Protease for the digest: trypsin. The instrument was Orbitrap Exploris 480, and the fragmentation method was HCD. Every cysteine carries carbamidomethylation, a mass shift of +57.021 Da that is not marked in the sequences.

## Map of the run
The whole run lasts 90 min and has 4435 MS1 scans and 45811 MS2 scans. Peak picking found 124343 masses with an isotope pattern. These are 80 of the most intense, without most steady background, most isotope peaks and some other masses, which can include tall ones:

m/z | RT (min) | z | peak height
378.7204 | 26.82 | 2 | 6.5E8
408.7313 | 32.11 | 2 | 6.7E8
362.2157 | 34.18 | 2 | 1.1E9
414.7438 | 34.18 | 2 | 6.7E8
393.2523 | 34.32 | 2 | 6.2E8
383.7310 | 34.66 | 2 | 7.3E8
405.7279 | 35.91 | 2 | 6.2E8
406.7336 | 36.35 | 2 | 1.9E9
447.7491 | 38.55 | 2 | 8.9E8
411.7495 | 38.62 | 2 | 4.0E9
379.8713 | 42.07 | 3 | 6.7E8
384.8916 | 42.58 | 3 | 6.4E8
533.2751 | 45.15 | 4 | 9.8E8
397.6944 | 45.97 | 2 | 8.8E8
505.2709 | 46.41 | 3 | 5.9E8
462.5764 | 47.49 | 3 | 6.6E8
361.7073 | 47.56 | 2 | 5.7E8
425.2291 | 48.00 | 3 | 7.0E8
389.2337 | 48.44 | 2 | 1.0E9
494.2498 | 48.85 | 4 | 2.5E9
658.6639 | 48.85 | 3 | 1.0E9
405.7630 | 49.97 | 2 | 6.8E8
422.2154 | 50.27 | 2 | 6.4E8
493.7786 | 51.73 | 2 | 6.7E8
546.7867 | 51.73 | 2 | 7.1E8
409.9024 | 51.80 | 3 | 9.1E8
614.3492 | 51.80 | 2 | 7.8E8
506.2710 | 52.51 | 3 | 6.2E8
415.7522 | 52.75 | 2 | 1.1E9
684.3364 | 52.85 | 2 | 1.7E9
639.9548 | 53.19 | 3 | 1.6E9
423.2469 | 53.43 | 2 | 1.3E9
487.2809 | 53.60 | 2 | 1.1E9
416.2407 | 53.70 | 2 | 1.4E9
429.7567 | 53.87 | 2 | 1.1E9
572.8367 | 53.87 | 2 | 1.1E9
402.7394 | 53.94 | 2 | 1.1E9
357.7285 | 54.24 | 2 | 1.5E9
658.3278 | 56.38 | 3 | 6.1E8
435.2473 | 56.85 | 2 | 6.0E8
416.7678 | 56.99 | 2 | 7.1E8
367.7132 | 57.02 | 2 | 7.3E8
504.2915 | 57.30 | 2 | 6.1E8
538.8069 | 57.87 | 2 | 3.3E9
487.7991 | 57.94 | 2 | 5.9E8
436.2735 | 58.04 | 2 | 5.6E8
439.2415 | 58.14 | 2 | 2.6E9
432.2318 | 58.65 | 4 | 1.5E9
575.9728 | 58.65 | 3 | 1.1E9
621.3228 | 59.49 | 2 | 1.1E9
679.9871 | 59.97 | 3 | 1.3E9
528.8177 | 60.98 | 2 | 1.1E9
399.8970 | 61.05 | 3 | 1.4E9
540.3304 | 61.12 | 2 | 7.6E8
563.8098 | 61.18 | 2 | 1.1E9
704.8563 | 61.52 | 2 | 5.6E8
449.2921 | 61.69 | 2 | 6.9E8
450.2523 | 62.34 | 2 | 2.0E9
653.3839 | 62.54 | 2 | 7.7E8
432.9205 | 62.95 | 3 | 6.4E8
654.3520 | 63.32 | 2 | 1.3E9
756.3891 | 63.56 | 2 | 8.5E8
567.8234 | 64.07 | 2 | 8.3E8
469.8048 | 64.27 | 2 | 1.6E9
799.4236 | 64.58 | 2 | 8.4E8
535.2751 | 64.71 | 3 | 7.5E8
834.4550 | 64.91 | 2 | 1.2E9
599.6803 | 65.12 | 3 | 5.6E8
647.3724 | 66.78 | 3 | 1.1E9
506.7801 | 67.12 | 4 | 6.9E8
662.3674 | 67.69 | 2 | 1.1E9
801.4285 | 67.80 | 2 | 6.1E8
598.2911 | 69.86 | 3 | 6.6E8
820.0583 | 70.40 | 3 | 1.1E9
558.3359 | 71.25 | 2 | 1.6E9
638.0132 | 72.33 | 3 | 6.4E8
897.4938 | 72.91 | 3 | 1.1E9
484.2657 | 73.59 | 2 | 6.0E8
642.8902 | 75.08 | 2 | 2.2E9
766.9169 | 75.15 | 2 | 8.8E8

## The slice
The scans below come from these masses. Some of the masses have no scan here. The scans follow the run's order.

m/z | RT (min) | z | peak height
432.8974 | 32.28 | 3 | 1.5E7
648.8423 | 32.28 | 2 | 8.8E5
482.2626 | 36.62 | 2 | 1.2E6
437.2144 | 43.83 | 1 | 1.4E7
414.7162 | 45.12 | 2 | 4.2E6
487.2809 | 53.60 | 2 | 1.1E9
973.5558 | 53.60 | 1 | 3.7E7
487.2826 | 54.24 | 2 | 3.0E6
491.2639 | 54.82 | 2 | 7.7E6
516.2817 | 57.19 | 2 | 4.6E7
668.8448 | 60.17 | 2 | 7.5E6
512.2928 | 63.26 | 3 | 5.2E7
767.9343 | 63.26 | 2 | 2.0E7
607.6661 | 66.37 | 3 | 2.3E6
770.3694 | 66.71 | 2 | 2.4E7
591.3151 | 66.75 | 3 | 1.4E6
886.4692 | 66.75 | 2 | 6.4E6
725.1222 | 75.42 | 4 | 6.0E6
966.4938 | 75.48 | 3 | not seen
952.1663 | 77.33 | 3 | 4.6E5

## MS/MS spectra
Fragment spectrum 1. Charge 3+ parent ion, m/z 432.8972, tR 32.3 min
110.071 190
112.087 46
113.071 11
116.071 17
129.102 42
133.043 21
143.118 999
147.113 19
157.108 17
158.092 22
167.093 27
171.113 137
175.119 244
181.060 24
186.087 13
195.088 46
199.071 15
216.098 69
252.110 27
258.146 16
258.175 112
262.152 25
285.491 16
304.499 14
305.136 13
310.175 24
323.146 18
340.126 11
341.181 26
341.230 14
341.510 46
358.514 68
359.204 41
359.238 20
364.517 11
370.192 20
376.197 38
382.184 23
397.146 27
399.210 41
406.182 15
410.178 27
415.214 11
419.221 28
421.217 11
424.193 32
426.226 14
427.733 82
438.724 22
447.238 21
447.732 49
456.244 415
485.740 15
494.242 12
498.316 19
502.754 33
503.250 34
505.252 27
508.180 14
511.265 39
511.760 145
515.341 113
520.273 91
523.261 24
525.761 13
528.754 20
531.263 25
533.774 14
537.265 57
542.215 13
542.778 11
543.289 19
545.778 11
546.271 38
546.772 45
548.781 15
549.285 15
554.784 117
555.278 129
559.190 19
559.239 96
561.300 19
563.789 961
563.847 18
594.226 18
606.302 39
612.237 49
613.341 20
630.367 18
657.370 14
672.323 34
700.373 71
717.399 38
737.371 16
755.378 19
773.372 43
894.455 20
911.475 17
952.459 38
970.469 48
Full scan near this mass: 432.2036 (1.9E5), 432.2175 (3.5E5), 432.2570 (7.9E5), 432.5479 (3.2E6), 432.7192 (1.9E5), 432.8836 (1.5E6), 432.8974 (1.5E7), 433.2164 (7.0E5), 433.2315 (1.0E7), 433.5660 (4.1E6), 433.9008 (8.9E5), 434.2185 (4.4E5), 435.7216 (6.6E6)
What it could be:
  GISQGHSDALRR	0.99
Explained peaks:
immonium H	110.071
immonium R-NH3	112.087
a2+	143.118
y1-H2O+	157.108
y1-NH3+	158.092
int GH-CO	167.093
b2+	171.113
y1+	175.119
int QG	186.087
int GH	195.088
int SQ	216.098
b3+	258.146
y4++	258.175
int HSD	340.126
int ALR	341.230
y6++	359.204
y10+++	376.197
int GHSD	397.146
int SQGH	410.178
y7-NH3++	419.221
y7++	427.733
y8-H2O++	447.238
y8-NH3++	447.732
y8++	456.244
y4-NH3+	498.316
y9-H2O++	511.265
y9-NH3++	511.760
y4+	515.341
y9++	520.273
y10-H2O++	554.784
y10-NH3++	555.278
y10++	563.789
y5-NH3+	613.341
y5+	630.367
y6-NH3+	700.373
y6+	717.399
y8-NH3+	894.455
y8+	911.475
Apparently also in the isolation window: HNATVTICHSR (3+), giving b2+ 252.110, y2+ 262.152, b3+ 323.146, y3+ 399.210, b4+ 424.193, b5+ 523.261, y4+ 559.239, y5+ 672.323, y6+ 773.372

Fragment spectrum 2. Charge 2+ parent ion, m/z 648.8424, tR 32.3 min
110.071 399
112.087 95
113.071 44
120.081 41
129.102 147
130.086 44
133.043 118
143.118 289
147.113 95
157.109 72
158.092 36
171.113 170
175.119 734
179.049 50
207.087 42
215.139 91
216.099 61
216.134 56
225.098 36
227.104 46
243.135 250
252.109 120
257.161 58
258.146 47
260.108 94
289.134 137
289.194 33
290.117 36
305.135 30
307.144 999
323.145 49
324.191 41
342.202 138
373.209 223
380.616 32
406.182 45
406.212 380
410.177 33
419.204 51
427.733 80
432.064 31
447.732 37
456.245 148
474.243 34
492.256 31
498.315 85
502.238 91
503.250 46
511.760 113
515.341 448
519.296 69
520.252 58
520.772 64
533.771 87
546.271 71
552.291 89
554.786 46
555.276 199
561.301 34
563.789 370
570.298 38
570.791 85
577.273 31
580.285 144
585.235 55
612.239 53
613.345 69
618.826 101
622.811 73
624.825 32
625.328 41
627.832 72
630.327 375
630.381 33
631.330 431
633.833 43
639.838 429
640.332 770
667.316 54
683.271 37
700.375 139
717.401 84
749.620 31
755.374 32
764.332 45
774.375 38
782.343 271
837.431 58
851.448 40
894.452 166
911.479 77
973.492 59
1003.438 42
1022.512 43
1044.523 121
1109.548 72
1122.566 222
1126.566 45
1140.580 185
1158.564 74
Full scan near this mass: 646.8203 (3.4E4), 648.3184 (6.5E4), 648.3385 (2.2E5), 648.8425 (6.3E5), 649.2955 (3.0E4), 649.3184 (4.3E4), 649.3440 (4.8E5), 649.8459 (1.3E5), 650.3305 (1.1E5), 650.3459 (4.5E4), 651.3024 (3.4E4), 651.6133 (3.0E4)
Same neutral mass as scan 1, at another charge and at about the same time. The peaks in common include scan 1's b3+, y1+, y4+, y6+, y7++, y8+, y8++ and y10++.
What it could be:
  GISQGHSDALRR	0.99
Explained peaks:
immonium H	110.071
immonium R-NH3	112.087
a2+	143.118
y1-H2O+	157.109
y1-NH3+	158.092
b2+	171.113
y1+	175.119
int HS-H2O	207.087
int SQ	216.099
int HS	225.098
b3+	258.146
int SQGH	410.177
y7++	427.733
y8-NH3++	447.732
y8++	456.245
y4-NH3+	498.315
y9-NH3++	511.760
y4+	515.341
a6+	552.291
y10-H2O++	554.786
y10-NH3++	555.276
y10++	563.789
b6+	580.285
y5-NH3+	613.345
prec-H2O++	639.838
prec-NH3++	640.332
b7+	667.316
y6-NH3+	700.375
y6+	717.401
b8-H2O+	764.332
b8+	782.343
y7-NH3+	837.431
y8-NH3+	894.452
y8+	911.479
y9-NH3+	1022.512
y10-NH3+	1109.548
b11+	1122.566
y10+	1126.566
Apparently also in the isolation window: HNATVTICHSR (2+), giving b2+ 252.109, b3+ 323.145, y8+ 973.492, y9+ 1044.523, y10+ 1158.564

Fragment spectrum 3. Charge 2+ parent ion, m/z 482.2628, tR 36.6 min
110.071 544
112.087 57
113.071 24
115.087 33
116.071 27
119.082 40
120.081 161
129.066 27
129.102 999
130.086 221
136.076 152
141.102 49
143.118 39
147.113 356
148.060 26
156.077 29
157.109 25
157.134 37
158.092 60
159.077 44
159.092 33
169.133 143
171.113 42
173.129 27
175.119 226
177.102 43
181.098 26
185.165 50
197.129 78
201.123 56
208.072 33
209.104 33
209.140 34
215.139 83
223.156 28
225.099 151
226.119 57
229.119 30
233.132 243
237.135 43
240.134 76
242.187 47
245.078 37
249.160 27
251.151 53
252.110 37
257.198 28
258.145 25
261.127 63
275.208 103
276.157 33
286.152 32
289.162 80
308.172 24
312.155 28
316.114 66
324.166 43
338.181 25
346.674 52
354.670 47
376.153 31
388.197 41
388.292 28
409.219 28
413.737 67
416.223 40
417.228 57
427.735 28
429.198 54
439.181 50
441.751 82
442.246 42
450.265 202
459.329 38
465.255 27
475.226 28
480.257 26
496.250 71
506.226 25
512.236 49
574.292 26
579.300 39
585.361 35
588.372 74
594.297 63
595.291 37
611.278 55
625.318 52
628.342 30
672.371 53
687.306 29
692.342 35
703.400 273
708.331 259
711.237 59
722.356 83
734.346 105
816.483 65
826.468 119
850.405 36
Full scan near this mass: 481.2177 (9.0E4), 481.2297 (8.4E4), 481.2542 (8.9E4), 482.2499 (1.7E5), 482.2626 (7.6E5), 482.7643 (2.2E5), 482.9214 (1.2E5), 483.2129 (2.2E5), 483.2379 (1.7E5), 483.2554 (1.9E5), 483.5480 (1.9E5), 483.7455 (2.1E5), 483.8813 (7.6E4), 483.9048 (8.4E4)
What it could be:
  M[Oxidation]LDEALKK	0.99
Explained peaks:
y1-H2O+	129.102
y1-NH3+	130.086
y1+	147.113
b2-CH4SO+	197.129
a2+	233.132
y2-H2O+	257.198
b2+	261.127
y2+	275.208
b3-CH4SO+	312.155
b3+	376.153
y3+	388.292
prec-CH4SO++	450.265
y4+	459.329
b5-CH4SO+	512.236
y5+	588.372
b6-CH4SO+	625.318
y6+	703.400
y7+	816.483

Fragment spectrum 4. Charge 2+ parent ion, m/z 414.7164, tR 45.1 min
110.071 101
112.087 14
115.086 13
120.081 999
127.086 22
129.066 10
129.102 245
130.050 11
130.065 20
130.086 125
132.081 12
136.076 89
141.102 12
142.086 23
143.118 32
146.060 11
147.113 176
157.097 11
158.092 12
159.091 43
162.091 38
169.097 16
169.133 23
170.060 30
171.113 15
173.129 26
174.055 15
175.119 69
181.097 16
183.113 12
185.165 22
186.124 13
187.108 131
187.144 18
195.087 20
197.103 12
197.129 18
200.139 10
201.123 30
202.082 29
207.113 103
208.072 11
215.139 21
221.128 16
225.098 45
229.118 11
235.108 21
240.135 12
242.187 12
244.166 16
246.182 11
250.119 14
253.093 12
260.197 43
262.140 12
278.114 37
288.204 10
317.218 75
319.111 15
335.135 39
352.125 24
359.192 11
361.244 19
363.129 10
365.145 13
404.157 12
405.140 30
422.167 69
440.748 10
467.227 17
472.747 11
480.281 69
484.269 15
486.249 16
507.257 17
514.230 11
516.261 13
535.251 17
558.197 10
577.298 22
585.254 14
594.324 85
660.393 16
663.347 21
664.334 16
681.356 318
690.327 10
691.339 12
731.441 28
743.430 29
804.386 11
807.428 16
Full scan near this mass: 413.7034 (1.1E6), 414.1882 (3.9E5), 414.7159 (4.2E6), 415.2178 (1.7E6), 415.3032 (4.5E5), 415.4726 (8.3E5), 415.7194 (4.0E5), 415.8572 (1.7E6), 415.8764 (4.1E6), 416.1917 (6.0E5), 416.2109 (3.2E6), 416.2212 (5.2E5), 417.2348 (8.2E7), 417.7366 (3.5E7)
What it could be:
  FSNYGIK	0.99
Explained peaks:
immonium F	120.081
y1-H2O+	129.102
y1-NH3+	130.086
immonium Y	136.076
int GI-CO	143.118
y1+	147.113
int GI	171.113
int SN	202.082
a2+	207.113
b2+	235.108
y2-H2O+	242.187
int NY-CO	250.119
y2+	260.197
int NY	278.114
y3+	317.218
int NYG	335.135
int SNY	365.145
int SNYG	422.167
y4+	480.281
y5-NH3+	577.298
y5+	594.324
y6-H2O+	663.347
y6-NH3+	664.334
y6+	681.356

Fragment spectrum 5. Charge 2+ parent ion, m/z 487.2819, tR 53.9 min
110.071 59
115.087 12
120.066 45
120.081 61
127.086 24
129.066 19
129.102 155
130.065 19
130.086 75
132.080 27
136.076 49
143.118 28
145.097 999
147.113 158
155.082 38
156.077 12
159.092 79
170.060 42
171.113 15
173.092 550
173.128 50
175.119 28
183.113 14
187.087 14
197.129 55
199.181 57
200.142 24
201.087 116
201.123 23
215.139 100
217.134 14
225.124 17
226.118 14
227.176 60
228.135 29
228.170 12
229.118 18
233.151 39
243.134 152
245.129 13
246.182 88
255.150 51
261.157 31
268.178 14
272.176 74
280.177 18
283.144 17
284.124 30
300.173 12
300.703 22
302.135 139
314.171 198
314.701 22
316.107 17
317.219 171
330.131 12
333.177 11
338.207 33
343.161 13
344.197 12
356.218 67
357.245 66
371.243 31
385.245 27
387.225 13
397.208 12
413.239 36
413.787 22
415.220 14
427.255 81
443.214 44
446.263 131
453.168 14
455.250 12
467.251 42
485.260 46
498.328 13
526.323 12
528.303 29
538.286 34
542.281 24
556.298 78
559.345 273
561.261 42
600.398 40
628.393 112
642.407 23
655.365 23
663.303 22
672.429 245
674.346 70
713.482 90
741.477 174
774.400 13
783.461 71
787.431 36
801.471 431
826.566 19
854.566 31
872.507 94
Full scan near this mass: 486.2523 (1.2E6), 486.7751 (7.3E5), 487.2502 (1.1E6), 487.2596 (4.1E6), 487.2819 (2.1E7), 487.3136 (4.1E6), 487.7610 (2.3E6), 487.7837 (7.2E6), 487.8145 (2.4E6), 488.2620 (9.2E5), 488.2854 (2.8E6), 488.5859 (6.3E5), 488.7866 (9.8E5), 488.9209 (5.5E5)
What it could be:
  TAEILEAVK	0.99
Explained peaks:
y1-H2O+	129.102
y1-NH3+	130.086
int AV-CO	143.118
a2+	145.097
y1+	147.113
b2-H2O+	155.082
int AV	171.113
b2+	173.092
int IL-CO	199.181
int AE	201.087
int EI-CO	215.139
int EI-H2O	225.124
int IL	227.176
y2-H2O+	228.170
int EI	243.134
y2+	246.182
y5++	280.177
b3-H2O+	284.124
b3+	302.135
int AEI	314.171
y3+	317.219
int EIL-H2O	338.207
int EIL	356.218
a4+	387.225
b4-H2O+	397.208
int LEAV	413.239
b4+	415.220
int AEIL	427.255
y4+	446.263
int EILE	485.260
b5+	528.303
y5+	559.345
y6+	672.429
y7-H2O+	783.461
y7+	801.471
y8+	872.507

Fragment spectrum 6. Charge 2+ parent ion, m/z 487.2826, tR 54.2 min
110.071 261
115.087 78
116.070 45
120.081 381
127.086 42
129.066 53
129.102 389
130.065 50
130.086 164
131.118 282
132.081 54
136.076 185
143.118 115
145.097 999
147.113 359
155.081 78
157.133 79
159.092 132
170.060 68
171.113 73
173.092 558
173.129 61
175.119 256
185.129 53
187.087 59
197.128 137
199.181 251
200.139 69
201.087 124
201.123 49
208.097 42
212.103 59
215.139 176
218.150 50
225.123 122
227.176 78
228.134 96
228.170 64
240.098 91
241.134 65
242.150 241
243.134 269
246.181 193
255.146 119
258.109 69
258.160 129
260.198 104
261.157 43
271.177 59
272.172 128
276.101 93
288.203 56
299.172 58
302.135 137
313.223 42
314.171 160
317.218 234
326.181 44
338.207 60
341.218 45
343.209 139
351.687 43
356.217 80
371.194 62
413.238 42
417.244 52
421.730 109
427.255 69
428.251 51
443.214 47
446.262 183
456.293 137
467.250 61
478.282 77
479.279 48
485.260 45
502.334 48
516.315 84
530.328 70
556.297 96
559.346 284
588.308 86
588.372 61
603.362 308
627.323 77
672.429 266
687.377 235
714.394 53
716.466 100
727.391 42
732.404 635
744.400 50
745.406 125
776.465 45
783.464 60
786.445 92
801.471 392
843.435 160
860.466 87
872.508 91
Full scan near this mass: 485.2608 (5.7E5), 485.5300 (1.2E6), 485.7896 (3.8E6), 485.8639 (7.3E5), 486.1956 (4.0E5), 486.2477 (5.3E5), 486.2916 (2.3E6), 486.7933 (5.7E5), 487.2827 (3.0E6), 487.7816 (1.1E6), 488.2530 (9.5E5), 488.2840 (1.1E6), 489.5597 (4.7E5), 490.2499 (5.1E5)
Same precursor as scan 5 and at about the same time. Recurring here: scan 5's y1+, y2+, y3+, y4+, y5+, y6+, y7+ and y8+.
What it could be:
  TAEILEAVK	0.99
Explained peaks:
y1-H2O+	129.102
y1-NH3+	130.086
a2+	145.097
y1+	147.113
b2-H2O+	155.081
b2+	173.092
y2-H2O+	228.170
y2+	246.181
b3+	302.135
int AEI	314.171
y3+	317.218
int EIL-H2O	338.207
int EIL	356.217
int LEAV	413.238
int AEIL	427.255
y4-H2O+	428.251
y4+	446.262
int EILE	485.260
y5+	559.346
y6+	672.429
y7-H2O+	783.464
y7+	801.471
y8+	872.508

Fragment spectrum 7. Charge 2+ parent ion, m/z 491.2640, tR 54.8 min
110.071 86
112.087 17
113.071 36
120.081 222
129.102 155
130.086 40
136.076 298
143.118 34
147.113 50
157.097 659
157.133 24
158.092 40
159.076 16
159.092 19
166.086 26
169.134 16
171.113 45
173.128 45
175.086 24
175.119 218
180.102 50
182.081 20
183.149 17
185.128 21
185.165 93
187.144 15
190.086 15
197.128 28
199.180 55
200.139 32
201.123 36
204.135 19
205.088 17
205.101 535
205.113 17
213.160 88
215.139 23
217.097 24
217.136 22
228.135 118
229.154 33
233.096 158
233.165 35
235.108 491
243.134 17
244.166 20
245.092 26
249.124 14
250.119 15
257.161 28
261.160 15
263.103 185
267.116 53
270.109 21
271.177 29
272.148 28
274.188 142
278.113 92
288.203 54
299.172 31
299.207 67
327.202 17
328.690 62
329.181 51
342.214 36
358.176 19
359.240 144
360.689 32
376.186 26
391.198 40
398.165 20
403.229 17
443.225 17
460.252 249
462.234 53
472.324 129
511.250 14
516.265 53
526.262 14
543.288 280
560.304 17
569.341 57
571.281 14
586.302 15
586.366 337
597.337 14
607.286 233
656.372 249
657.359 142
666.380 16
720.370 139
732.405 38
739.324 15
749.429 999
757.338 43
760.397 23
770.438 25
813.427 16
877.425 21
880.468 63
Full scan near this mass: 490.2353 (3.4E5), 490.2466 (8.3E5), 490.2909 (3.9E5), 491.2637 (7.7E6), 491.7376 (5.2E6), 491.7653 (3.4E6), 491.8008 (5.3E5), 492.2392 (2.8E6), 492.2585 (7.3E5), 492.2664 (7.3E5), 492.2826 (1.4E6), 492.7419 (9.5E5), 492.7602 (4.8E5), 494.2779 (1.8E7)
What it could be:
  TMYNIAIR	0.99
Explained peaks:
immonium R-NH3	112.087
immonium Y	136.076
y1-NH3+	158.092
y1+	175.119
a2+	205.101
b2+	233.096
y2-NH3+	271.177
y2+	288.203
int NIA	299.172
y3-NH3+	342.214
y3+	359.240
int YNI	391.198
int YNIA	462.234
y4+	472.324
y5-NH3+	569.341
y5+	586.366
y6-NH3+	732.405
y6+	749.429
y7+	880.468

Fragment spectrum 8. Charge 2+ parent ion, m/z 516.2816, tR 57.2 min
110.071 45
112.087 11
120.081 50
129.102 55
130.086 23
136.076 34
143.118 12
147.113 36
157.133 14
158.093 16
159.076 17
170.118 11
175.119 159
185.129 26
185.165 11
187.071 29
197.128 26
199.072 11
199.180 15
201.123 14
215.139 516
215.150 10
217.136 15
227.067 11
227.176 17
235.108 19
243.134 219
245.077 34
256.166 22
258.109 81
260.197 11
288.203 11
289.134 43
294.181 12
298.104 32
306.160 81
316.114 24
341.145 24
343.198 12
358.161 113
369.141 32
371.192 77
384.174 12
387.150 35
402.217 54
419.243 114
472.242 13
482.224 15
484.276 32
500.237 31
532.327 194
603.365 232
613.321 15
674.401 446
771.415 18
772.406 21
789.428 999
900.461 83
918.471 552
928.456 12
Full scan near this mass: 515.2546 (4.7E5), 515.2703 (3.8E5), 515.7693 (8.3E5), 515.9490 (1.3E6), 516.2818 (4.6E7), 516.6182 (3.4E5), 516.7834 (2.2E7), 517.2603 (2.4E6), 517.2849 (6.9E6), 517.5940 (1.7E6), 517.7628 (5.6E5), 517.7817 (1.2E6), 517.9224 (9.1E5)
What it could be:
  IEDAALLMR	0.99
Explained peaks:
immonium R-NH3	112.087
int AL-CO	157.133
y1-NH3+	158.093
int DA-CO	159.076
y1+	175.119
int AL	185.129
int DA	187.071
int LL-CO	199.180
a2+	215.139
int ED-H2O	227.067
int LL	227.176
b2+	243.134
int ED	245.077
int AAL	256.166
int DAA	258.109
y2-NH3+	289.134
int EDA-H2O	298.104
y2+	306.160
int EDA	316.114
b3+	358.161
int DAAL	371.192
int EDAA	387.150
y3-NH3+	402.217
y3+	419.243
a5+	472.242
b5-H2O+	482.224
b5+	500.237
y4+	532.327
y5+	603.365
b6+	613.321
y6+	674.401
y7-H2O+	771.415
y7-NH3+	772.406
y7+	789.428
y8-H2O+	900.461
y8+	918.471

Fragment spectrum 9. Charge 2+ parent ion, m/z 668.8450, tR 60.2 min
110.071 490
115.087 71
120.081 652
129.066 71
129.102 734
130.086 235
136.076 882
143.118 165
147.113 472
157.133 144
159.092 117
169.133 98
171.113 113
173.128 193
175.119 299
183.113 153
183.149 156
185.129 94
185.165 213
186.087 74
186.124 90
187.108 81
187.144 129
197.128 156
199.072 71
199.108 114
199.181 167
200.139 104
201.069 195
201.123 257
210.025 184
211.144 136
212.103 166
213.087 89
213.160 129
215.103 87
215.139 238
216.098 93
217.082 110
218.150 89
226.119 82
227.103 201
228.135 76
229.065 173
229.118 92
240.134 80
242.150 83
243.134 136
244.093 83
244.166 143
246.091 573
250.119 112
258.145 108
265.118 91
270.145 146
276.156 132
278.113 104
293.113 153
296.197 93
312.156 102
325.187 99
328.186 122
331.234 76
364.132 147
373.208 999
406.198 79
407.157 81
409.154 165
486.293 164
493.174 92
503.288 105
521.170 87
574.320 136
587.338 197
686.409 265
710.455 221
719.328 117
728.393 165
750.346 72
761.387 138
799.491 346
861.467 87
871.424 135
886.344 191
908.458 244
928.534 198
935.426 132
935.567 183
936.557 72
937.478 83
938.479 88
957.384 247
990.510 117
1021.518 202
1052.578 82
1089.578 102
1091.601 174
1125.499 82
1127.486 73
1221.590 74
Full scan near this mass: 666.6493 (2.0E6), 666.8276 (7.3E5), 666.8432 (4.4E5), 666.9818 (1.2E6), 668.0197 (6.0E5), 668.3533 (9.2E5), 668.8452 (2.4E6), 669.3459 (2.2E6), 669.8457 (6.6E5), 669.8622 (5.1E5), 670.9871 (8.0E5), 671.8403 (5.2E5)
What it could be:
  MNYEIVTLPEK	0.99
Explained peaks:
y1-H2O+	129.102
y1-NH3+	130.086
immonium Y	136.076
y1+	147.113
b2-NH3+	229.065
b2+	246.091
y2-H2O+	258.145
y2+	276.156
y3+	373.208
int YEI	406.198
int NYE	407.157
b3+	409.154
y4+	486.293
b4-NH3+	521.170
y5+	587.338
y6+	686.409
b6+	750.346
y7+	799.491
y8+	928.534
y9+	1091.601

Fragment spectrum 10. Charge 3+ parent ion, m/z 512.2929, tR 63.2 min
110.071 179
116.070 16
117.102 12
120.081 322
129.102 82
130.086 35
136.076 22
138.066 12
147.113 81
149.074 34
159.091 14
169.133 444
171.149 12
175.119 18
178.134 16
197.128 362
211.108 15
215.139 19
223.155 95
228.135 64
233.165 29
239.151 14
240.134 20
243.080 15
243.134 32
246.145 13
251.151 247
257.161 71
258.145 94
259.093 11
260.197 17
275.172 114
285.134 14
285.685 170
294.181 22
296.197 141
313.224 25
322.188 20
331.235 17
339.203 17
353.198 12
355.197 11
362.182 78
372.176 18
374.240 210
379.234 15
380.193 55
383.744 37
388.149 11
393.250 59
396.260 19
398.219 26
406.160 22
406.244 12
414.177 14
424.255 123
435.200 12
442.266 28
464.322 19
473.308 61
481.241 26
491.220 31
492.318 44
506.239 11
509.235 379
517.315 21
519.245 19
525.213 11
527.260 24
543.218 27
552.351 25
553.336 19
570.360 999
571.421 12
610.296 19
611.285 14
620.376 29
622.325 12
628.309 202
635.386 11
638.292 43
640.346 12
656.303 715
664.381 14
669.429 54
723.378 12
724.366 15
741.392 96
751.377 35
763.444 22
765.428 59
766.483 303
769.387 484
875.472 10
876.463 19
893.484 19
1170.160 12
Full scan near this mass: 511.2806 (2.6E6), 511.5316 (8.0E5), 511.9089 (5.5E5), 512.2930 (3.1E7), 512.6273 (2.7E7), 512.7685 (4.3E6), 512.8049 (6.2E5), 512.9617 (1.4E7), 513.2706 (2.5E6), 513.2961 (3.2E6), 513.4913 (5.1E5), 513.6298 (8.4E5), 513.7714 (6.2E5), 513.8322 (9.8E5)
What it could be:
  HLEEFLPVPVVQK	0.99
Explained peaks:
immonium H	110.071
immonium F	120.081
y1-H2O+	129.102
y1-NH3+	130.086
y1+	147.113
int PV-CO	169.133
int PV	197.128
int LE-CO	215.139
a2+	223.155
int VQ	228.135
int LE	243.134
b2+	251.151
y2-H2O+	257.161
y2-NH3+	258.145
int EE	259.093
y2+	275.172
y5++	285.685
int PVP	294.181
int VPV	296.197
b3-H2O+	362.182
int LEE	372.176
y3+	374.240
b3+	380.193
y7++	383.744
int EEF-H2O	388.149
int PVPV	393.250
int EEF	406.160
int PVVQ	424.255
y4+	473.308
a4+	481.241
b4-H2O+	491.220
int PVPVV	492.318
b4+	509.235
int LEEF	519.245
y5-NH3+	553.336
y5+	570.360
int PVPVVQ	620.376
a5+	628.309
b5-H2O+	638.292
b5+	656.303
y6+	669.429
a6+	741.392
b6-H2O+	751.377
y7+	766.483
b6+	769.387

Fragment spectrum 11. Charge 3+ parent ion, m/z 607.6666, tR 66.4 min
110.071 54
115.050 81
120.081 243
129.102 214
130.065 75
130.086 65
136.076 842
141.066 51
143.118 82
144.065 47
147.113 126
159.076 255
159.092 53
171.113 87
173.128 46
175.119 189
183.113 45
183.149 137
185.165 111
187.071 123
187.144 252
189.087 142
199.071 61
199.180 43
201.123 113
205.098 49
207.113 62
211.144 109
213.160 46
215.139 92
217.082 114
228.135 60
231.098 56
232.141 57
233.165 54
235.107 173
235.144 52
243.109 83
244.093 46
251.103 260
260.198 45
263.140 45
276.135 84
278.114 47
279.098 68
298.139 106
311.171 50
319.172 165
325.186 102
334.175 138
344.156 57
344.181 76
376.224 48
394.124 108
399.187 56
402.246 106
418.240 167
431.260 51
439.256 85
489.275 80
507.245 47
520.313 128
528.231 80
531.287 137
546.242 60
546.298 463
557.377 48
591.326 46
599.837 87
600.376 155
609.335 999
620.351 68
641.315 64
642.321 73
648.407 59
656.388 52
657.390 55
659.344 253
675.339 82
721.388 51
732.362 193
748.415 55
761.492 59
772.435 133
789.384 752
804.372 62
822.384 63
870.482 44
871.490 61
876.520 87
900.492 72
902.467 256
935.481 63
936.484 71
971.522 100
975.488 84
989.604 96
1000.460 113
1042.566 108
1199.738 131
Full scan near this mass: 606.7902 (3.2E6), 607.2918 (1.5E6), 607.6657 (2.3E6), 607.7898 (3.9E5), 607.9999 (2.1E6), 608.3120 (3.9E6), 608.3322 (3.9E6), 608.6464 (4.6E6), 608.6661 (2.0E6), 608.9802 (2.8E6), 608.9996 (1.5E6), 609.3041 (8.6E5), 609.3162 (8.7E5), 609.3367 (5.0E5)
What it could be:
  DAYNGTPLLDIKPYIK	0.98
Explained peaks:
y1-H2O+	129.102
y1-NH3+	130.086
immonium Y	136.076
y1+	147.113
a2+	159.076
b2+	187.071
y2+	260.198
y4+	520.313
y10++	600.376
y5+	648.407
y6+	761.492
y7+	876.520
y8+	989.604
y10+	1199.738

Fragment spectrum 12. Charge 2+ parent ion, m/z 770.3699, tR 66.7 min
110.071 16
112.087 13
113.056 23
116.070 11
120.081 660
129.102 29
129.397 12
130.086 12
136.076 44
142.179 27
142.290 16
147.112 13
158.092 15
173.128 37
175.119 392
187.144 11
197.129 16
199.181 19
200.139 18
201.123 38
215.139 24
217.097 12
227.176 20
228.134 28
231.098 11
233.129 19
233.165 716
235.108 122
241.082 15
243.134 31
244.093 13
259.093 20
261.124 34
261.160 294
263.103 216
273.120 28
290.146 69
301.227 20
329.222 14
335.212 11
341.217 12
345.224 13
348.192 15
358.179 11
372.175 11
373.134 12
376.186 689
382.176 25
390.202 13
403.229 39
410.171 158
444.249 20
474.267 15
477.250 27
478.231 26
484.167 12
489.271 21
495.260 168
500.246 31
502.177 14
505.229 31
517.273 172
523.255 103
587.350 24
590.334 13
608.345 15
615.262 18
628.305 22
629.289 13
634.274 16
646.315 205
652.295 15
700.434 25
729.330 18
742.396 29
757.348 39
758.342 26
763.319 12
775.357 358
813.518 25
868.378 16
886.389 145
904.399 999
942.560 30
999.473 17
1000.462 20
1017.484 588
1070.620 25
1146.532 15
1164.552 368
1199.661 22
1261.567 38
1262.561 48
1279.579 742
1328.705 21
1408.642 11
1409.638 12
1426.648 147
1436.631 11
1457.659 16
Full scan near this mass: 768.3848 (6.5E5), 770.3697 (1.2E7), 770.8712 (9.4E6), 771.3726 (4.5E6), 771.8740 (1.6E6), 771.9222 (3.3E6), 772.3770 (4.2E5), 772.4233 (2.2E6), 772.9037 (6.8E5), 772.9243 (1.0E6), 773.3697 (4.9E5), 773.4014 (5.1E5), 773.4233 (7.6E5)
What it could be:
  IFDFIEEENIDR	0.99
Explained peaks:
immonium R-NH3	112.087
immonium F	120.081
y1-NH3+	158.092
y1+	175.119
int NI-CO	200.139
int IE-CO	215.139
int NI	228.134
int EE-CO	231.098
a2+	233.165
int FD-CO	235.108
int EE-H2O	241.082
int IE	243.134
int EN	244.093
int EE	259.093
b2+	261.160
int FD	263.103
y2-NH3+	273.120
y2+	290.146
a3+	348.192
b3-H2O+	358.179
int IEE	372.175
int EEN	373.134
b3+	376.186
int FIE	390.202
y3+	403.229
int FDF	410.171
a4+	495.260
y4-NH3+	500.246
int EEEN	502.177
int DFIE	505.229
y4+	517.273
b4+	523.255
y5-H2O+	628.305
y5-NH3+	629.289
y5+	646.315
y6-H2O+	757.348
y6+	775.357
y7-H2O+	886.389
y7+	904.399
y8-H2O+	999.473
y8-NH3+	1000.462
y8+	1017.484
y9-H2O+	1146.532
y9+	1164.552
y10-H2O+	1261.567
y10-NH3+	1262.561
y10+	1279.579
y11-H2O+	1408.642
y11-H2O+ isotope	1409.638
y11+	1426.648

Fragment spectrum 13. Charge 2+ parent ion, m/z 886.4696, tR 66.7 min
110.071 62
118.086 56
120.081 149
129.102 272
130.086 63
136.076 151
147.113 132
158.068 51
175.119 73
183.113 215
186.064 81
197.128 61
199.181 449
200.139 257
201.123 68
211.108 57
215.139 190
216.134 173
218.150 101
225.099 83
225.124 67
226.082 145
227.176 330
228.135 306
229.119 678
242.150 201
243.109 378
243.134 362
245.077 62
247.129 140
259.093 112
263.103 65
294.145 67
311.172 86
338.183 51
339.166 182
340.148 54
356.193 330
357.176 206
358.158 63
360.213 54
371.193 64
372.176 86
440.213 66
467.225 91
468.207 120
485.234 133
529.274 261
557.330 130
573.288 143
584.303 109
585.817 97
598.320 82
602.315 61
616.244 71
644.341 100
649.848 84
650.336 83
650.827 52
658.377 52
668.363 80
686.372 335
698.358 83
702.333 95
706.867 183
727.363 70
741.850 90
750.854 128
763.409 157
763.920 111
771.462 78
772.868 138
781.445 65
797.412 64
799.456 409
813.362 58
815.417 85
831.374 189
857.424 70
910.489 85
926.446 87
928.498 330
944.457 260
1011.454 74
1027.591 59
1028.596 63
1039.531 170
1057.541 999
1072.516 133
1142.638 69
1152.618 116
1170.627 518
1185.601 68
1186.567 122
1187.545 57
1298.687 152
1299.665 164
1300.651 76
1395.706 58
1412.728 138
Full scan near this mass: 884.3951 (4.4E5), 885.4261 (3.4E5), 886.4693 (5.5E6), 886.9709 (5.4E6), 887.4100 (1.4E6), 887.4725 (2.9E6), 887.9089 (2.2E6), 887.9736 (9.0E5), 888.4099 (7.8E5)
What it could be:
  ILSKDEIEEIQNLEV	0.99
Explained peaks:
y1+	118.086
int LS-H2O	183.113
a2+	199.181
int NL-CO	200.139
int LS	201.123
int EI-CO	215.139
int SK	216.134
int EI-H2O	225.124
b2+	227.176
int NL	228.135
y2-H2O+	229.119
int IQ	242.150
int QN	243.109
int EI	243.134
int DE	245.077
y2+	247.129
int EE	259.093
int NLE-H2O	339.166
int DEI-H2O	340.148
int IQN	356.193
int NLE	357.176
int DEI	358.158
y3+	360.213
int EIQ	371.193
int EIE	372.176
int EIQN	485.234
b9++	529.274
b5+	557.330
y5-H2O+	584.303
b10++	585.817
y5+	602.315
b11++	649.848
a6+	658.377
b6-H2O+	668.363
b6+	686.372
b12++	706.867
b13++	763.409
a7+	771.462
b7-H2O+	781.445
b7+	799.456
b8-H2O+	910.489
b8+	928.498
b9-H2O+	1039.531
b9+	1057.541
a10+	1142.638
b10-H2O+	1152.618
b10+	1170.627
b11+	1298.687
b12-NH3+	1395.706
b12+	1412.728

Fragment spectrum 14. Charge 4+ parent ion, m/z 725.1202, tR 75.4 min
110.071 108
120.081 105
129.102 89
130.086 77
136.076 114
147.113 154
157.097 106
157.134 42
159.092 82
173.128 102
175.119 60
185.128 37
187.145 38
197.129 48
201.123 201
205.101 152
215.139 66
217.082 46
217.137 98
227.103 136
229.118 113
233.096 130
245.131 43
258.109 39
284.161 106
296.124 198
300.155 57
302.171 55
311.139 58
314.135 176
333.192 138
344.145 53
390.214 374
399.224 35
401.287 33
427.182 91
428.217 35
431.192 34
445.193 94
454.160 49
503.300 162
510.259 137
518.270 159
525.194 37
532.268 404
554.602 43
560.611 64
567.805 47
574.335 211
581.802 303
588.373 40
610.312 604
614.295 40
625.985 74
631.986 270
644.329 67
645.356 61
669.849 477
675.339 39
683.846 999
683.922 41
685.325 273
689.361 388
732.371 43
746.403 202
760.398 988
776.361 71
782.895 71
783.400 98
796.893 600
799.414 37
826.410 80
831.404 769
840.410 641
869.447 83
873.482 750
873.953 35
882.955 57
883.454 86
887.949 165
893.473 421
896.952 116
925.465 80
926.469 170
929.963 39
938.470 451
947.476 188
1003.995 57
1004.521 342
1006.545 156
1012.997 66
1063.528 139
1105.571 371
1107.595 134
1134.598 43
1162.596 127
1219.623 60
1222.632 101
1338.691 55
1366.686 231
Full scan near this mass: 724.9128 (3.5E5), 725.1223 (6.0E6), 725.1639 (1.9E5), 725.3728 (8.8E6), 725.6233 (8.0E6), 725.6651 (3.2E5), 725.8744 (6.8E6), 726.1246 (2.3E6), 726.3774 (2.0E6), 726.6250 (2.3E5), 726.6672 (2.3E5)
What it could be:
  RVAENDLAGHVGFPESITMIADALGWK	0.99
Explained peaks:
immonium H	110.071
b2-NH3++	120.081
y1-H2O+	129.102
y1-NH3+	130.086
y1+	147.113
int VG	157.097
int LA-CO	157.134
immonium W	159.092
int SI-CO	173.128
int LA	185.128
int IT-CO	187.145
int IT-H2O	197.129
int SI	201.123
int TM-CO	205.101
int IT	215.139
int ES	217.082
int MI-CO	217.137
int PE	227.103
int DL	229.118
int TM	233.096
int MI	245.131
int ADA	258.109
int SIT-H2O	284.161
int PES-H2O	296.124
int VAE	300.155
int SIT	302.171
int PES	314.135
y2+	333.192
y3+	390.214
int GFPE	431.192
y4+	503.300
b10++	532.268
b16+++	560.611
y5+	574.335
b11++	581.802
b12++	610.312
b18+++	631.986
b13-NH3++	675.339
b13++	683.846
b6+	685.325
y6+	689.361
b14++	732.371
y7+	760.398
b15++	796.893
b16-H2O++	831.404
b16++	840.410
b8+	869.447
y8+	873.482
b17-H2O++	887.949
b17++	896.952
b9+	926.469
b18-H2O++	938.470
b18++	947.476
b19-H2O++	1003.995
y9+	1004.521
b19++	1012.997
b10+	1063.528
y10+	1105.571
a11+	1134.598
b11+	1162.596
b12+	1219.623
a13+	1338.691
b13+	1366.686

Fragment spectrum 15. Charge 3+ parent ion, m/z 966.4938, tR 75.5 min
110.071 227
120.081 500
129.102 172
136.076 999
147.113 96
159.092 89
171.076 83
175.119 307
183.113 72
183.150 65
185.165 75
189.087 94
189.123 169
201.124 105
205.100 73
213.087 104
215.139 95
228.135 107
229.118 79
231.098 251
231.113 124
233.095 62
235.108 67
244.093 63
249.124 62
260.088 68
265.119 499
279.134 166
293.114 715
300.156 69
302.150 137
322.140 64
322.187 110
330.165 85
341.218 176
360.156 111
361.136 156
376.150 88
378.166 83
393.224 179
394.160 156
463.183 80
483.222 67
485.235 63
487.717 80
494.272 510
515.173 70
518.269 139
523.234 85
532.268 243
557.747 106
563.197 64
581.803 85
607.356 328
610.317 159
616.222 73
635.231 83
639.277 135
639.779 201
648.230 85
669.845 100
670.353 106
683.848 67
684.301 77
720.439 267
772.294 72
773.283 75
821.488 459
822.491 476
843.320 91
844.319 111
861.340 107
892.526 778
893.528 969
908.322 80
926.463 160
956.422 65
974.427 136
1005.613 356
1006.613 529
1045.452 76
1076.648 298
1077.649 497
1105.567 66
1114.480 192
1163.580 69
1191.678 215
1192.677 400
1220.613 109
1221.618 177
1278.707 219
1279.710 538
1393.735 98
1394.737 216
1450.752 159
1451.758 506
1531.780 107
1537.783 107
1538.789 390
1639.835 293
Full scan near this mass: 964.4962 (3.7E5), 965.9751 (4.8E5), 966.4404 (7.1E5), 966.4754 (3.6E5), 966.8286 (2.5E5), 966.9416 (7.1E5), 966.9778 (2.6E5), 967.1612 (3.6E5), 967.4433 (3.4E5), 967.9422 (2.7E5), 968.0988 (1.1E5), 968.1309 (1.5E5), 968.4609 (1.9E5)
Same neutral mass as scan 14, at another charge and at about the same time. The peaks in common include that scan's b9+, b10++, b11++, b12++, b13++, y1+ and y10+.
What it could be:
  RVAENDLAGHVGFPESITMIADALGWK	0.90
Explained peaks:
immonium H	110.071
b2-NH3++	120.081
y1-H2O+	129.102
y1+	147.113
immonium W	159.092
b10++	532.268
b11++	581.803
b12++	610.317
b13++	683.848
b9+	926.463
y10+	1105.567
y23++	1221.618
y14+	1531.780

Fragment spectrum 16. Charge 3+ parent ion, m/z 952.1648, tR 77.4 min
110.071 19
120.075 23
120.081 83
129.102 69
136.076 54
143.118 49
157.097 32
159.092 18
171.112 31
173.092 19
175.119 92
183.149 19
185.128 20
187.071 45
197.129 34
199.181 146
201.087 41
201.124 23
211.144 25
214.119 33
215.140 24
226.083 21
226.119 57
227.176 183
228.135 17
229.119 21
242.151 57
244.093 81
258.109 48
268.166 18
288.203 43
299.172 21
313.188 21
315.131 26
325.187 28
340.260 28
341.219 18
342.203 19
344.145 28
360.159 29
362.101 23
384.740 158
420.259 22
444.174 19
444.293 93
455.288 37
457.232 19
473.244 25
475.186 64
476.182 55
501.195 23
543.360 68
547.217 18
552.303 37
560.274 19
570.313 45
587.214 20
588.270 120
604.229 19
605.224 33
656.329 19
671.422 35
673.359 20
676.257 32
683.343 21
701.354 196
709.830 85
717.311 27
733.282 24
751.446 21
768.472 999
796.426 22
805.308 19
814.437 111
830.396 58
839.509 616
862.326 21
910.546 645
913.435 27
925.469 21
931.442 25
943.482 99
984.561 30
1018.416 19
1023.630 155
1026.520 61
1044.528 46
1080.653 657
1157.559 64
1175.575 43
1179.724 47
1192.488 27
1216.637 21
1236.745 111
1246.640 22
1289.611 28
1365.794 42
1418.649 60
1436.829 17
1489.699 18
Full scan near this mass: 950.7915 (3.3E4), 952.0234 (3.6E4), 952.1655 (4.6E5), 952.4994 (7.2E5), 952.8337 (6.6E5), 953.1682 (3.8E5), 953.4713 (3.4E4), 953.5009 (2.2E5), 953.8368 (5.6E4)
What it could be:
  ILLDDMIETMNEAEGVGLAAPQVGVLR	0.99
Explained peaks:
int GV-CO	129.102
int GL-CO	143.118
int GV	157.097
int GL	171.112
int EA-CO	173.092
y1+	175.119
int LA	185.128
int EG	187.071
a2+	199.181
int EA	201.087
int LD-CO	201.124
int GVG	214.119
int NE-H2O	226.083
int PQ	226.119
b2+	227.176
int QV	228.135
int LD	229.119
int GLA	242.151
int NE	244.093
int AEG	258.109
y2+	288.203
int GLAA	313.188
int NEA	315.131
int PQV	325.187
b3+	340.260
int VGLA	341.219
int LLD	342.203
int LDD	344.145
int DMI	360.159
int DDM	362.101
y7++	384.740
y8++	420.259
int NEAE	444.174
y4+	444.293
b4+	455.288
int LLDD	457.232
int LDDM	475.186
int ETMN	476.182
y5+	543.360
b5-H2O+	552.303
b5+	570.313
y6+	671.422
a6+	673.359
b6-H2O+	683.343
b6+	701.354
y7-NH3+	751.446
y7+	768.472
b7-H2O+	796.426
b7+	814.437
y8+	839.509
y9+	910.546
b8-H2O+	925.469
b8+	943.482
y10+	1023.630
b9-H2O+	1026.520
b9+	1044.528
y11+	1080.653
b10-H2O+	1157.559
b10+	1175.575
y12+	1179.724
y13+	1236.745
b11+	1289.611
y14+	1365.794
b12+	1418.649
y15+	1436.829
b13+	1489.699

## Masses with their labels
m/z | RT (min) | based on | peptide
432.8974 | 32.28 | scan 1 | GISQGHSDALRR
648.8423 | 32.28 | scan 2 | GISQGHSDALRR
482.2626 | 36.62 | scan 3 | M[Oxidation]LDEALKK
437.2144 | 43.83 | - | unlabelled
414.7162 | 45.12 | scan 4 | FSNYGIK
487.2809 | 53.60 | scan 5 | TAEILEAVK
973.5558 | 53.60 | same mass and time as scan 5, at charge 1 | TAEILEAVK
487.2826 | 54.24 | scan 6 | TAEILEAVK
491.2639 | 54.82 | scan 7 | TMYNIAIR
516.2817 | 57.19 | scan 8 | IEDAALLMR
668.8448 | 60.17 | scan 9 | MNYEIVTLPEK
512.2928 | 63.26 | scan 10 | HLEEFLPVPVVQK
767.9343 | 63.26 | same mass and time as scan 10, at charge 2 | HLEEFLPVPVVQK
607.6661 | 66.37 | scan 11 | DAYNGTPLLDIKPYIK
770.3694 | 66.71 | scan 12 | IFDFIEEENIDR
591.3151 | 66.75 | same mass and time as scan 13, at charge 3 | ILSKDEIEEIQNLEV
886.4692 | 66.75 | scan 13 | ILSKDEIEEIQNLEV
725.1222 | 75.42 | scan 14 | RVAENDLAGHVGFPESITMIADALGWK
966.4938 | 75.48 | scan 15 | RVAENDLAGHVGFPESITMIADALGWK
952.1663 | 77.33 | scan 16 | ILLDDMIETMNEAEGVGLAAPQVGVLR